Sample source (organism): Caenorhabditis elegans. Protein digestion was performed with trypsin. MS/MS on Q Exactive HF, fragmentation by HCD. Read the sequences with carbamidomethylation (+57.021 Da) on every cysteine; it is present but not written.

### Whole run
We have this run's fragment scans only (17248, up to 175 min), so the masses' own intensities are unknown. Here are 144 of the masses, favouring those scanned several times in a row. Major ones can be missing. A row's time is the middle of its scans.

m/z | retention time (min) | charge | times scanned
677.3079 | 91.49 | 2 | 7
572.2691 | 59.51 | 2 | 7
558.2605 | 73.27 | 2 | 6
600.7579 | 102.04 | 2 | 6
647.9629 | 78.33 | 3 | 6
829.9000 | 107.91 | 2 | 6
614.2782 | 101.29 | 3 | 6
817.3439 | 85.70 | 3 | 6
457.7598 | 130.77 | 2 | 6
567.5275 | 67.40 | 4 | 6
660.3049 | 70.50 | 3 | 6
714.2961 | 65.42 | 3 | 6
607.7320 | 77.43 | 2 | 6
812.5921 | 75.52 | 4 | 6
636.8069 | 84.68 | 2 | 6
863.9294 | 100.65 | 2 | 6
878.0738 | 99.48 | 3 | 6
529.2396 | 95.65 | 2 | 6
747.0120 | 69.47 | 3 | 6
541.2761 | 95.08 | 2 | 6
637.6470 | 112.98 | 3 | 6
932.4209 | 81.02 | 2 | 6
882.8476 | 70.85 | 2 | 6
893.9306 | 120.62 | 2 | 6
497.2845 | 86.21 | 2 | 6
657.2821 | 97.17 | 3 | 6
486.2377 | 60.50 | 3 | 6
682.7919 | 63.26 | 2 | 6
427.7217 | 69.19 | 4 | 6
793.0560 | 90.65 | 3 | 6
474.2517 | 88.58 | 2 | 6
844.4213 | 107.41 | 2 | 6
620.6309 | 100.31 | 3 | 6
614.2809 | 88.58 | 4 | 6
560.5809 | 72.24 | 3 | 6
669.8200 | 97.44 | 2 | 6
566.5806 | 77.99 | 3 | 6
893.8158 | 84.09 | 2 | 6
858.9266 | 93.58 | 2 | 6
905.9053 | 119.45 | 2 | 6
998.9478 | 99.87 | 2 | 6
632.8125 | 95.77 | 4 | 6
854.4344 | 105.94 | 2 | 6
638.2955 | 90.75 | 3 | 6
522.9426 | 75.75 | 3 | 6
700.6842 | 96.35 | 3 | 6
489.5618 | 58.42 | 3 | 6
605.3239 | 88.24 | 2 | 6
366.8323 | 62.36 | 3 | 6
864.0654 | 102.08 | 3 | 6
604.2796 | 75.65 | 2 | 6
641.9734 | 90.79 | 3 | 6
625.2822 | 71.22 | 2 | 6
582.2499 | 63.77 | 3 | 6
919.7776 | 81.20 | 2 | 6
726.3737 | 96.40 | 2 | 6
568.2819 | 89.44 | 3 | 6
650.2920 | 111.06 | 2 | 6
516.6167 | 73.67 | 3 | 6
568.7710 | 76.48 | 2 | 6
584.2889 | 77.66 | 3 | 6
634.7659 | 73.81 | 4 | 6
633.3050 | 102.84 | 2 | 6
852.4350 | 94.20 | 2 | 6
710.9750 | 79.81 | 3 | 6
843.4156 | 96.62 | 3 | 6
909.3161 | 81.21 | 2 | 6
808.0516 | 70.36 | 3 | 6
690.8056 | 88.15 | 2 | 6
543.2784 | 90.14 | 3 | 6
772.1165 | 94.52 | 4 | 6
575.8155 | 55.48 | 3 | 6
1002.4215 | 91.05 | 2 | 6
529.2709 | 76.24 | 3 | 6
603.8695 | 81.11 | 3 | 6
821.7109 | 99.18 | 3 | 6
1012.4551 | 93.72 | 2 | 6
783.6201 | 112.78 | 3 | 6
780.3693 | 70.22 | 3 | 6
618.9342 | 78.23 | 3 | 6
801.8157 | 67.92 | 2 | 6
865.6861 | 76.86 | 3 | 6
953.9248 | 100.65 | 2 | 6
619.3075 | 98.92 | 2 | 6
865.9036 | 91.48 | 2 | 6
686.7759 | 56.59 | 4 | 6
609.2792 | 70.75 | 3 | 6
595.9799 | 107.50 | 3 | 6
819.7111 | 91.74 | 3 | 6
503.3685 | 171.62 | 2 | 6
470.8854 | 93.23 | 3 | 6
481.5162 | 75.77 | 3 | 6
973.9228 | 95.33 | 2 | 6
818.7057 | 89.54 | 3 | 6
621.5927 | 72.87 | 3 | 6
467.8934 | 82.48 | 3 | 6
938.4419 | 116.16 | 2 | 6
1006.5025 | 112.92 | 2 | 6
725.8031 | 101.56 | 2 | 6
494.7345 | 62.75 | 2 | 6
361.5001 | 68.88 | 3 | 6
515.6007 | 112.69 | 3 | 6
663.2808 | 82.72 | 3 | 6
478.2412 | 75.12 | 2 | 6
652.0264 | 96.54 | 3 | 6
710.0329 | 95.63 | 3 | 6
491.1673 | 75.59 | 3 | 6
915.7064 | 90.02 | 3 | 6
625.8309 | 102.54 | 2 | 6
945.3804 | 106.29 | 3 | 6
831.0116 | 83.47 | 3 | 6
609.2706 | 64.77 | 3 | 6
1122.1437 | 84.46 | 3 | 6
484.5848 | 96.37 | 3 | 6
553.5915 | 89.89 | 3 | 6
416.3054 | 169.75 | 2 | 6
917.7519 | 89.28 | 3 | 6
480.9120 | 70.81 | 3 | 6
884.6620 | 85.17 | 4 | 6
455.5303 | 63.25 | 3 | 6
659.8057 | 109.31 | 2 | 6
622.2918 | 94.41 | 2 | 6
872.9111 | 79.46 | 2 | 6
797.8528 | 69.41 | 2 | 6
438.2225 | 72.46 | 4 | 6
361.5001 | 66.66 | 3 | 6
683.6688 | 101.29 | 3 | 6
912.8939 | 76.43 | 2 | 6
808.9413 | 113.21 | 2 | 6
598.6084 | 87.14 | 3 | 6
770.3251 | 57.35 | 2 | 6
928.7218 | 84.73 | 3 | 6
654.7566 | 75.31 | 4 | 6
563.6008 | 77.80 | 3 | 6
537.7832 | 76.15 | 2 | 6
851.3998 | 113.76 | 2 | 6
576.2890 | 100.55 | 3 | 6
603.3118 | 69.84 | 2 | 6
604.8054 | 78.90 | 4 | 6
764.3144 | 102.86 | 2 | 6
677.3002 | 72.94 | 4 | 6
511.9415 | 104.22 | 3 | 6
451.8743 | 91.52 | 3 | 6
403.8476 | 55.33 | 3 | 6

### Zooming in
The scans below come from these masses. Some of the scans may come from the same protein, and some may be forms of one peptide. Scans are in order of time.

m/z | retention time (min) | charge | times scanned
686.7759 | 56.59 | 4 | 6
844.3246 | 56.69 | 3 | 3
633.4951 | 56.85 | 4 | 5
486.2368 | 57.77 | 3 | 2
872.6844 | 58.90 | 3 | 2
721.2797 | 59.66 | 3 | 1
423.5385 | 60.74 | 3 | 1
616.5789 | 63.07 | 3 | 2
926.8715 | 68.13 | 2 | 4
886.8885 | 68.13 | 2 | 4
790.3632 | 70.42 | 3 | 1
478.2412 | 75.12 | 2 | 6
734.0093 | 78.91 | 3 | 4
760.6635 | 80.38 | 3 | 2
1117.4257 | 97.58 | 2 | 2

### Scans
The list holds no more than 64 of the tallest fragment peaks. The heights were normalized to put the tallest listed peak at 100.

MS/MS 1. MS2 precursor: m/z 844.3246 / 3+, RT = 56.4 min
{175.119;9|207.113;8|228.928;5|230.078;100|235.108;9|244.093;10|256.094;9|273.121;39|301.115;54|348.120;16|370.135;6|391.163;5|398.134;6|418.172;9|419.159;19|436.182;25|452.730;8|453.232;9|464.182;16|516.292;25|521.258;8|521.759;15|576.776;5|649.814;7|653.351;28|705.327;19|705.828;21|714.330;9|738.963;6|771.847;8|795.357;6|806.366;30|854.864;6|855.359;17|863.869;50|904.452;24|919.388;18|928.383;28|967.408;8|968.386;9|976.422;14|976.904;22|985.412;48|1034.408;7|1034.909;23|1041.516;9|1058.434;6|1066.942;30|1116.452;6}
Leading candidate: GGDAYNEDS(ph)DEEQHGGHHGQGVR
Reliability: 99%
From: DNaJ domain (Prokaryotic heat shock protein) (dnj-19, O16303)
Matched peaks:
ion	m/z
y1+	175.12
int. AY-CO	207.11
b3+	230.08
int. AY	235.11
int. NE	244.09
a4+	273.12
b4+	301.12
a5+	436.18
y9++	452.73
y9++ M+1	453.23
b5+	464.18
y5+	516.29
y10++	521.26
y11-NH3++	576.78
y12++	649.81
y6+	653.35
y13-H2O++	705.33
y13-NH3++	705.83
y13++	714.33
y14++	771.85
y15-H3PO4++	806.37
y16-H3PO4++	863.87
y9+	904.45
y17-H3PO4++	928.38
y17-H2O++	968.39
y18-H3PO4++	985.41
y18++	1034.41
y10+	1041.52
y19-H3PO4++	1066.94

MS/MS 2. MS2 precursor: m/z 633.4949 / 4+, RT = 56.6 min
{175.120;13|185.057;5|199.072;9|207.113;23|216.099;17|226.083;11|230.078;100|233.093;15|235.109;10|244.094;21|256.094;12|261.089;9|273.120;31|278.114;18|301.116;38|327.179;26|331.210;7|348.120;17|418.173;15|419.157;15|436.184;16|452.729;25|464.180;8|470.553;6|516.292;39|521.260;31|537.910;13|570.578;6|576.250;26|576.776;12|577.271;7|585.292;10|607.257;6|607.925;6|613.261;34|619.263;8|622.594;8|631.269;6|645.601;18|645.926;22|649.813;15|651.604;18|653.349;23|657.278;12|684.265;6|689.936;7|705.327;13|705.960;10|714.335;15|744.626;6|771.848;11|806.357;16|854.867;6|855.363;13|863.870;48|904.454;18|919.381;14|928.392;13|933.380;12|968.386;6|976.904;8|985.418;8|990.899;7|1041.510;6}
Same neutral mass as scan 1, at another charge and at about the same time. The peaks in common include that scan's y6+, y9+, y9++, y10+, y10++, y12++, y13++ and y14++.
Leading candidate: GGDAYNEDS(ph)DEEQHGGHHGQGVR
Reliability: 99%
From: DNaJ domain (Prokaryotic heat shock protein) (dnj-19, O16303)
Matched peaks:
ion	m/z
y1+	175.12
int. AY-CO	207.11
int. NE-CO	216.10
int. NE-H2O	226.08
b3+	230.08
int. AY	235.11
int. NE	244.09
a4+	273.12
int. YN	278.11
b4+	301.12
y6++	327.18
y3+	331.21
a5+	436.18
y9++	452.73
b5+	464.18
y5+	516.29
y10++	521.26
y11-NH3++	576.78
y11++	585.29
y12++	649.81
y6+	653.35
y18+++	689.94
y13-H2O++	705.33
y13++	714.34
y14++	771.85
y15-H3PO4++	806.36
y16-H3PO4++	863.87
y9+	904.45
y17-H3PO4++	928.39
y18-H3PO4++	985.42
y10+	1041.51

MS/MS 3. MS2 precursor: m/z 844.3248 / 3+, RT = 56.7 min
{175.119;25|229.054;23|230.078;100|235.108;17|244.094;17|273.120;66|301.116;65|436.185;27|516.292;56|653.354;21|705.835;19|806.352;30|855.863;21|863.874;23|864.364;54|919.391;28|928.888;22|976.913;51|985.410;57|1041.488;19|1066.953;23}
The same precursor as scan 1 and at about the same time. Recurring here: that scan's b3+, b4+, y1+, y5+ and y6+.
Leading candidate: GGDAYNEDS(ph)DEEQHGGHHGQGVR
Reliability: 90%
From: DNaJ domain (Prokaryotic heat shock protein) (dnj-19, O16303)
Matched peaks:
ion	m/z
y1+	175.12
b3+	230.08
int. AY	235.11
int. NE	244.09
a4+	273.12
b4+	301.12
y5+	516.29
y6+	653.35
y15-H3PO4++	806.35
y16-H3PO4++	863.87
y18-H3PO4++	985.41
y19-H3PO4++	1066.95

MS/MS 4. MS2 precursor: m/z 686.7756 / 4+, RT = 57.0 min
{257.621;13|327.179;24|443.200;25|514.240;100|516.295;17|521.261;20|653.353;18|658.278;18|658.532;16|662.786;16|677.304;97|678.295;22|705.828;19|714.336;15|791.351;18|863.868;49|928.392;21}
Against scan 3, this peptide measures about 213.12 Da heavier. Shared peaks include scan 3's y5+ and y6+. Shifted by that mass: that scan's b3+ to 443.20 (b5+ here), b4+ to 514.24 (b6+ here).
Leading candidate: GRGGDAYNEDS(ph)DEEQHGGHHGQGVR
Reliability: 90%
From: DNaJ domain (Prokaryotic heat shock protein) (dnj-19, O16303)
Matched peaks:
ion	m/z
b6++	257.62
y6++	327.18
b5+	443.20
b6+	514.24
y5+	516.30
y10++	521.26
y6+	653.35
b7+	677.30
y13-NH3++	705.83
y13++	714.34
b8+	791.35
y16-H3PO4++	863.87
y17-H3PO4++	928.39

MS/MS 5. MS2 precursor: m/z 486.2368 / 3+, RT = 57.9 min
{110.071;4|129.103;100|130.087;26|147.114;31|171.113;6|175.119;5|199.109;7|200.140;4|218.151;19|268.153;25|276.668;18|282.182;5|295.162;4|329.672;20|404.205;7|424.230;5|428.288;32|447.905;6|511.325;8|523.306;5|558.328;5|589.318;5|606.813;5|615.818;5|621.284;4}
Leading candidate: KSPRT(ph)PTT(ph)PLAK
Reliability: 75%
Next best: KS(ph)PRTPTT(ph)PLAK (prob. 15%)
Too few site-determining ions to place the modification firmly.
From: Phosphotransferase (hxk-2, Q9XU15)
Matched peaks, taking the likeliest candidate:
ion	m/z
y1-H2O+	129.10
y1-NH3+	130.09
y1+	147.11
b2-NH3+	199.11
y2-H2O+	200.14
y2+	218.15
b5-H3PO4++	276.67
int. PLA	282.18
y7++	404.21
y4+	428.29
y5-H3PO4+	511.33
b11-H3PO4++	606.81
y11-H3PO4++	615.82
y10++	621.28

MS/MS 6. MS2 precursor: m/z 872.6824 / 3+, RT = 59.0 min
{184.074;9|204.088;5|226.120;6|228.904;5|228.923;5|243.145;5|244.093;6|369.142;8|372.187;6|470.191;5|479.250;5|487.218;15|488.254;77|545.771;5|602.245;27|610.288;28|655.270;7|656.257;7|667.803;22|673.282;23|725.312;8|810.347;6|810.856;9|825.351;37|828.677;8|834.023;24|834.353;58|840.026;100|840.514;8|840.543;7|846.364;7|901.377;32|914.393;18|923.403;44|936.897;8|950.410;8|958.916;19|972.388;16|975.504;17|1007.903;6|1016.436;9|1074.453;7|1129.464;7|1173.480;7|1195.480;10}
Leading candidate: KNEDDAPETS(ph)DDEDQRAETAGSR
Reliability: 70%
Next best: KNEDDAPET(ph)SDDEDQRAETAGSR (prob. 30%)
Too few site-determining ions to place the modification firmly.
From: Brix domain-containing protein (CELE_Y69A2AR.1, H2L0R7)
Matched peaks, taking the likeliest candidate:
ion	m/z
b2-NH3+	226.12
b2+	243.15
int. NE	244.09
b3+	372.19
b4-NH3+	470.19
y9-H2O++	479.25
b4+	487.22
y9++	488.25
y10++	545.77
b5+	602.25
y11++	610.29
b6-H2O+	655.27
b6-NH3+	656.26
y12++	667.80
b6+	673.28
y13++	725.31
y15-H3PO4++	810.35
y15-H3PO4++ M+1	810.86
prec-H3PO4+++	840.03
y17-H3PO4++	923.40
y18-H3PO4++	958.92
y17++	972.39
y9+	975.50
y18++	1007.90
y19-H3PO4++	1016.44
y22-H3PO4++	1195.48

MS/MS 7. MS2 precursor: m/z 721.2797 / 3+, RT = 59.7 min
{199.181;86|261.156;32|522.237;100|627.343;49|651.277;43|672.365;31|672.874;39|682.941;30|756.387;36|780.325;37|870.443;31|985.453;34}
Leading candidate: LIREDENDDS(ph)DEECTNK
Reliability: 99%
From: GCF C-terminal domain-containing protein (mog-7, G5ECH1)
Matched peaks:
ion	m/z
a2+	199.18
y2+	261.16
y4+	522.24
b5+	627.34
y5+	651.28
b6+	756.39
y6+	780.33
b7+	870.44
b8+	985.45

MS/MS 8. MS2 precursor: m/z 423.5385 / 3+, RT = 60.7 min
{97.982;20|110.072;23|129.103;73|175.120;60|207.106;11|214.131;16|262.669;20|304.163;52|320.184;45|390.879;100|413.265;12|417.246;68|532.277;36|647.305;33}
Leading candidate: GRLS(ph)KDDIER
Reliability: 99%
From: Heat shock protein hsp-1 (hsp-1, P09446)
Matched peaks:
ion	m/z
y1+	175.12
b2+	214.13
b5-H3PO4++	262.67
y2+	304.16
b6-H3PO4++	320.18
prec-H3PO4+++	390.88
y3+	417.25
y4+	532.28
y5+	647.31

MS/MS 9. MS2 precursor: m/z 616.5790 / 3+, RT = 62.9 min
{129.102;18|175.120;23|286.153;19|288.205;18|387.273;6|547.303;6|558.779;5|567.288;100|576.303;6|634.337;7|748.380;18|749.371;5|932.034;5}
Leading candidate: RES(ph)DSDDSQNSCVLR
Reliability: 40%
Next best: RESDS(ph)DDSQNSCVLR (prob. 30%); RESDSDDS(ph)QNSCVLR (prob. 30%)
Too few site-determining ions to place the modification firmly.
From: Probable type I inositol 1,4,5-trisphosphate 5-phosphatase (ipp-5, Q17848)
Matched peaks, taking the likeliest candidate:
ion	m/z
y1+	175.12
b2+	286.15
y2+	288.21
y3+	387.27
y4+	547.30
y5+	634.34
y6+	748.38

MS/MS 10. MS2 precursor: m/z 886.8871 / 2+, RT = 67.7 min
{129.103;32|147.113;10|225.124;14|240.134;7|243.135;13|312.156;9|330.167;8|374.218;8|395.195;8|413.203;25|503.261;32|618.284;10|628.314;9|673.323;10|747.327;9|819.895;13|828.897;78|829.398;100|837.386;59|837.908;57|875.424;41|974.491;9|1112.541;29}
Leading candidate: (ac)-SLSTNSS(ph)VKEDEAQR
Reliability: 40%
Next best: (ac)-SLSTNS(ph)SVKEDEAQR (prob. 30%); (ac)-SLST(ph)NSSVKEDEAQR (prob. 30%)
Too few site-determining ions to place the modification firmly.
From: Protein kinase C-like 2 (pkc-2, P90980)
Matched peaks, taking the likeliest candidate:
ion	m/z
b2-H2O+	225.12
b2+	243.14
b3-H2O+	312.16
b3+	330.17
y3+	374.22
b4-H2O+	413.20
y4+	503.26
y5+	618.28
y12-H3PO4++	673.32
y6+	747.33
prec-H3PO4++	837.91
y7+	875.42
y8+	974.49

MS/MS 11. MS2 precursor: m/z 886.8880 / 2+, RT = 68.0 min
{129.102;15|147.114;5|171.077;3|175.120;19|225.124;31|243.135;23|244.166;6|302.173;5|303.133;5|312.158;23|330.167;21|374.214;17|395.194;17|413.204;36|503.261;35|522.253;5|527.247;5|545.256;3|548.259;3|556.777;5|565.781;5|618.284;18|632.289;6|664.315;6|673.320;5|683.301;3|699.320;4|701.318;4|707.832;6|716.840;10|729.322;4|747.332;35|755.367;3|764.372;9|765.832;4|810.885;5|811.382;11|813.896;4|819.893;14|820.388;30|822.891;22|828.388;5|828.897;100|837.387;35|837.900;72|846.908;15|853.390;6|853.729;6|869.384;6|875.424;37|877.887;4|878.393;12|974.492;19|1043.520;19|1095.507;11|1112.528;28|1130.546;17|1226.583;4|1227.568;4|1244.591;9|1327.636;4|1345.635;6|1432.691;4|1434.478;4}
Leading candidate: (ac)-SLSTNSS(ph)VKEDEAQR
Reliability: 99%
From: Protein kinase C-like 2 (pkc-2, P90980)
Matched peaks:
ion	m/z
y1+	175.12
b2-H2O+	225.12
b2+	243.14
a3+	302.17
int. STN	303.13
b3-H2O+	312.16
b3+	330.17
y3+	374.21
b4-H2O+	413.20
y4+	503.26
y9-H3PO4++	522.25
b5-H2O+	527.25
b5+	545.26
y10-H3PO4++	565.78
y5+	618.28
b6+	632.29
y12-H3PO4++	673.32
b7-H3PO4+	701.32
y13-H3PO4++	716.84
y6-H2O+	729.32
y6+	747.33
y13++	765.83
prec-H3PO4++	837.90
y7+	875.42
prec-H2O++	877.89
y8+	974.49
y9-H3PO4+	1043.52
y10-H3PO4+	1130.55
y11-H3PO4+	1244.59
y12-H3PO4+	1345.64
y13-H3PO4+	1432.69

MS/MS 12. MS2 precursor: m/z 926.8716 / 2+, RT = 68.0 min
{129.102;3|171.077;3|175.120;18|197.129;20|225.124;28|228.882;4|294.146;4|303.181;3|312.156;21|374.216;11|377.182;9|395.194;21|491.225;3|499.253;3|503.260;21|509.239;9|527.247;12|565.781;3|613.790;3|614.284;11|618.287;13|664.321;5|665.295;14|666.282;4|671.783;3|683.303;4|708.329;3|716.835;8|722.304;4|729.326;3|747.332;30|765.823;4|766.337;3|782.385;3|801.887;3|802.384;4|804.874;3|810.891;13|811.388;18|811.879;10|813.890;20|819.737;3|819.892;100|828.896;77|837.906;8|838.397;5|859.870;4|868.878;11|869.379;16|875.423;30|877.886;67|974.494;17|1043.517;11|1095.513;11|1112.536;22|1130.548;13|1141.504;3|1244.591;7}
Compared with scan 11, the neutral mass is about 79.97 Da heavier. Shared peaks include scan 11's y1+, y3+, y4+, y5+, y6+, y7+, y8+ and y13++.
Leading candidate: (ac)-S(ph)LSTNSS(ph)VKEDEAQR
Reliability: 85%
Next best: (ac)-SLS(ph)TNSS(ph)VKEDEAQR (prob. 10%)
Too few site-determining ions to place the modification firmly.
From: Protein kinase C-like 2 (pkc-2, P90980)
Matched peaks, taking the likeliest candidate:
ion	m/z
y1+	175.12
b2-H3PO4+	225.12
y2+	303.18
b3-H3PO4+	312.16
y3+	374.22
y4+	503.26
b5-H3PO4+	527.25
y10-H3PO4++	565.78
b6-H3PO4+	614.28
y5+	618.29
y11++	671.78
y13-H3PO4++	716.84
y12++	722.30
y6-H2O+	729.33
y6+	747.33
y13++	765.82
y7+	875.42
prec-H3PO4++	877.89
y8+	974.49
y9-H3PO4+	1043.52
y10-H3PO4+	1130.55
y9+	1141.50
y11-H3PO4+	1244.59

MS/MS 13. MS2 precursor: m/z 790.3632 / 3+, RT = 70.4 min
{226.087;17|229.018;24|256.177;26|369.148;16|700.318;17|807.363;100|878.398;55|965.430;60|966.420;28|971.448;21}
Leading candidate: RVPS(ph)PTPSSLSSQSAGSADQSSR
Reliability: 45%
Next best: RVPSPT(ph)PSSLSSQSAGSADQSSR (prob. 10%); other (prob. 45%)
Too few site-determining ions to place the modification firmly.
From: Rap guanine nucleotide exchange factor (pxf-1, G5EDB9), if the peptide is right
Matched peaks, taking the likeliest candidate:
ion	m/z
b2+	256.18
b6-H2O+	700.32
y8+	807.36
y9+	878.40
y10+	965.43
b9-H2O+	971.45

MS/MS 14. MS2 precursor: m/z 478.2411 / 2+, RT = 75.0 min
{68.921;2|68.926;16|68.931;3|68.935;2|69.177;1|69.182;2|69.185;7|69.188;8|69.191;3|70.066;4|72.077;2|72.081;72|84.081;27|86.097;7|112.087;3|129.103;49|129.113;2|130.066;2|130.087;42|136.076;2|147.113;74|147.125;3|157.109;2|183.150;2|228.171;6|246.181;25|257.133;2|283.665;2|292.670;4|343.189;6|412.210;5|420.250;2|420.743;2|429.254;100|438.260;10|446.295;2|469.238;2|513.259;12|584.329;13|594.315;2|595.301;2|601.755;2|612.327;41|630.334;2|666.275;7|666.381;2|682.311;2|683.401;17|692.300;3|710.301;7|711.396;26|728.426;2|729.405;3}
Leading candidate: RWS(ph)TVVK
Reliability: 90%
From: Methylcrotonoyl-CoA carboxylase subunit alpha, mitochondrial (mccc-1, O45430)
Matched peaks:
ion	m/z
Imm-V	72.08
Imm-K-NH3	84.08
Imm-R-NH3	112.09
y1-H2O+	129.10
a1+	129.11
y1-NH3+	130.09
y1+	147.11
y2-H2O+	228.17
y2+	246.18
b4-H3PO4++	257.13
b2+	343.19
b3-H3PO4+	412.21
prec-H3PO4++	429.25
y4+	446.30
prec-H2O++	469.24
b4-H3PO4+	513.26
b5-H3PO4+	612.33
a5+	682.31
b5-H2O+	692.30
b5+	710.30
b6-H3PO4+	711.40

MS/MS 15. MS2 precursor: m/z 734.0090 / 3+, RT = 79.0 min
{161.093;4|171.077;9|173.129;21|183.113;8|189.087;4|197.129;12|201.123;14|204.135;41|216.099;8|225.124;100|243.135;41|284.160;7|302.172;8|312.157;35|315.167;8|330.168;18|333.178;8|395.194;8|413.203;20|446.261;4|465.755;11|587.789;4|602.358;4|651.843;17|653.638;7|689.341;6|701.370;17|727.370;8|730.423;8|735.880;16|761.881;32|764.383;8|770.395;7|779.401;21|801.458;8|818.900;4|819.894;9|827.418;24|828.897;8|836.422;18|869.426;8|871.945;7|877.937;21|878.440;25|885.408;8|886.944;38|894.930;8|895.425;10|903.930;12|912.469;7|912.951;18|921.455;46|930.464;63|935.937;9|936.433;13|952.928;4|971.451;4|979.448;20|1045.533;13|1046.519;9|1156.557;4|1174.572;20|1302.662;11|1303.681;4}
Compared with scan 11, the neutral mass is about 427.24 Da heavier. Shared peaks include that scan's b2+ and b3+. Shifted by that mass: that scan's y1+ to 602.36 (y5+ here), y3+ to 801.46 (y7+ here), y5+ to 1045.53 (y9+ here), y6+ to 1174.57 (y10+ here), y7+ to 1302.66 (y11+ here).
Leading candidate: (ac)-SLSTNSS(ph)VKEDEAQRIEGK
Reliability: 95%
From: Protein kinase C-like 2 (pkc-2, P90980)
Matched peaks:
ion	m/z
int. ST-CO	161.09
int. ST-H2O	171.08
int. LS-CO	173.13
int. LS-H2O	183.11
int. ST	189.09
int. LS	201.12
y2+	204.14
int. TN	216.10
b2-H2O+	225.12
b2+	243.14
a3+	302.17
b3-H2O+	312.16
y3-H2O+	315.17
b3+	330.17
y3+	333.18
b4-H2O+	413.20
y4+	446.26
y8++	465.76
y10++	587.79
y5+	602.36
y11++	651.84
y12++	701.37
y6+	730.42
y13-H3PO4++	735.88
y14-H3PO4++	779.40
y7+	801.46
b15-H3PO4++	828.90
y15-H3PO4++	836.42
y15++	885.41
y16-H3PO4++	886.94
y17-H3PO4++	930.46
y16++	935.94
y16++ M+1	936.43
y17++	979.45
y9+	1045.53
y10-H2O+	1156.56
y10+	1174.57
y11+	1302.66

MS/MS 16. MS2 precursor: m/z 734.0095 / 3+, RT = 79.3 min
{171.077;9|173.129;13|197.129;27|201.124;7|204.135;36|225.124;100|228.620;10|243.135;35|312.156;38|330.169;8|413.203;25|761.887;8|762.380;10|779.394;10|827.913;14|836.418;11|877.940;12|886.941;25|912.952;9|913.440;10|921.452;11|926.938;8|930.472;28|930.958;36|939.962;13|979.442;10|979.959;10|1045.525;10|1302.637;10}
Same precursor as scan 15 and at about the same time. Recurring here: scan 15's b2+, b3+, y2+, y9+ and y17++.
Leading candidate: (ac)-SLSTNSS(ph)VKEDEAQRIEGK
Reliability: 50%
Next best: (ac)-SLSTNS(ph)SVKEDEAQRIEGK (prob. 40%)
Too few site-determining ions to place the modification firmly.
From: Protein kinase C-like 2 (pkc-2, P90980)
Matched peaks, taking the likeliest candidate:
ion	m/z
int. LS-CO	173.13
int. LS	201.12
y2+	204.14
b2-H2O+	225.12
b2+	243.14
b3-H2O+	312.16
b3+	330.17
b4-H2O+	413.20
y14-H3PO4++	779.39
y15-H3PO4++	836.42
y16-H3PO4++	886.94
y16-H2O++	926.94
y17-H3PO4++	930.47
y17++	979.44
y9+	1045.53

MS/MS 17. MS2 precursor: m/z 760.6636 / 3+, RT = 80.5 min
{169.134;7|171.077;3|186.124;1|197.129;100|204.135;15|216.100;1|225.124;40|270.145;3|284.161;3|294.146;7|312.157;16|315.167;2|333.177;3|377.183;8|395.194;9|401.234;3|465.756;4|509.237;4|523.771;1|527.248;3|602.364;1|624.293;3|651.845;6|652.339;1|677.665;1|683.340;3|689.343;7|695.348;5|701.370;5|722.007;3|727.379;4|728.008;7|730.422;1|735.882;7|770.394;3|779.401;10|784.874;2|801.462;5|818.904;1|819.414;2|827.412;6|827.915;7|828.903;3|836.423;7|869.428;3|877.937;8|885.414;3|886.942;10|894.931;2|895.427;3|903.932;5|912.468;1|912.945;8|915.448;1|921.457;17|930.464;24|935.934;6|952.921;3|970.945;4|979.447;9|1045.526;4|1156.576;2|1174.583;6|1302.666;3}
Compared with scan 15, this peptide measures about 79.96 Da heavier. Recurring here: scan 15's y9+, y10+, y11+, y11++, y12++, y15++, y16++ and y17++.
Leading candidate: (ac)-S(ph)LSTNSS(ph)VKEDEAQRIEGK
Reliability: 95%
From: Protein kinase C-like 2 (pkc-2, P90980)
Matched peaks:
ion	m/z
y2-H2O+	186.12
y2+	204.14
int. TN	216.10
b2-H3PO4+	225.12
b3-H3PO4+	312.16
y3-H2O+	315.17
y3+	333.18
y7++	401.23
y8++	465.76
b5-H3PO4+	527.25
y5+	602.36
y16+++	624.29
y11++	651.85
y12++	701.37
prec-H3PO4+++	728.01
y6+	730.42
y13-H3PO4++	735.88
y14-H3PO4++	779.40
y13++	784.87
y7+	801.46
y15-H3PO4++	836.42
y15++	885.41
y16-H3PO4++	886.94
y17-H3PO4++	930.46
y16++	935.93
y17-NH3++	970.95
y17++	979.45
y9+	1045.53
y10-H2O+	1156.58
y10+	1174.58
y11+	1302.67

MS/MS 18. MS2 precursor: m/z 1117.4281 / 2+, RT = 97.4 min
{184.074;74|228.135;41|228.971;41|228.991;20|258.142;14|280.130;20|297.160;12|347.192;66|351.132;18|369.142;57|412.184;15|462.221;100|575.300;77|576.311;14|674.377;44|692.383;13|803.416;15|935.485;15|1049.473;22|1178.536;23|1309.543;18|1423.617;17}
Leading candidate: VQS(ph)DGDENMEDMEVIDAEK
Reliability: 99%
From: C-terminal-binding protein 1 (ctbp-1, Q20595)
Matched peaks:
ion	m/z
b2+	228.14
y2-H2O+	258.14
b3-H3PO4+	297.16
y3+	347.19
b4-H3PO4+	412.18
y4+	462.22
y5+	575.30
y6+	674.38
y7+	803.42
y9+	1049.47
y10+	1178.54
y11+	1309.54
y12+	1423.62

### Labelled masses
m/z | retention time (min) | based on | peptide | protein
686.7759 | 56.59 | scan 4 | GRGGDAYNEDS(ph)DEEQHGGHHGQGVR | dnj-19
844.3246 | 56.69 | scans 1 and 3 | GGDAYNEDS(ph)DEEQHGGHHGQGVR | dnj-19
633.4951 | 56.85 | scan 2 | GGDAYNEDS(ph)DEEQHGGHHGQGVR | dnj-19
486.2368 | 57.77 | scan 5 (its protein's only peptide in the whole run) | KSPRT(ph)PTT(ph)PLAK (site uncertain) | hxk-2 (rests on one peptide)
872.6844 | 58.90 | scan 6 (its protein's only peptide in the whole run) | KNEDDAPETS(ph)DDEDQRAETAGSR (site uncertain) | Brix domain-containing protein (H2L0R7) (rests on one peptide)
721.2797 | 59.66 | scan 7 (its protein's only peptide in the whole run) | LIREDENDDS(ph)DEECTNK | mog-7 (rests on one peptide)
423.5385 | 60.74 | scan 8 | GRLS(ph)KDDIER | hsp-1
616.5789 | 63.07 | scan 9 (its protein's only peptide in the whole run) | RES(ph)DSDDSQNSCVLR (site uncertain) | ipp-5 (rests on one peptide)
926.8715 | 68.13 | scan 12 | (ac)-S(ph)LSTNSS(ph)VKEDEAQR (site uncertain) | pkc-2
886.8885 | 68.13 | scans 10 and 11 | (ac)-SLSTNSS(ph)VKEDEAQR | pkc-2
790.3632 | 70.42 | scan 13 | RVPS(ph)PTPSSLSSQSAGSADQSSR (only a guess) | pxf-1, if the peptide is right
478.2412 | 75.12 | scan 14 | RWS(ph)TVVK | mccc-1
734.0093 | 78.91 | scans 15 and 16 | (ac)-SLSTNSS(ph)VKEDEAQRIEGK | pkc-2
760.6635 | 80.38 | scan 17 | (ac)-S(ph)LSTNSS(ph)VKEDEAQRIEGK | pkc-2
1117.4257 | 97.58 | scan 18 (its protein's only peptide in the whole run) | VQS(ph)DGDENMEDMEVIDAEK | ctbp-1 (rests on one peptide)

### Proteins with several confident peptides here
- Scans 1, 2, 3 and 4: 2 peptides of DNaJ domain (Prokaryotic heat shock protein) (dnj-19, O16303). These scans cover residues 411-435 of its 439 residues.
- Scans 10, 11, 12, 15, 16 and 17: 2 peptides of Protein kinase C-like 2 (pkc-2, P90980). These scans cover residues 2-20 of its 682 residues.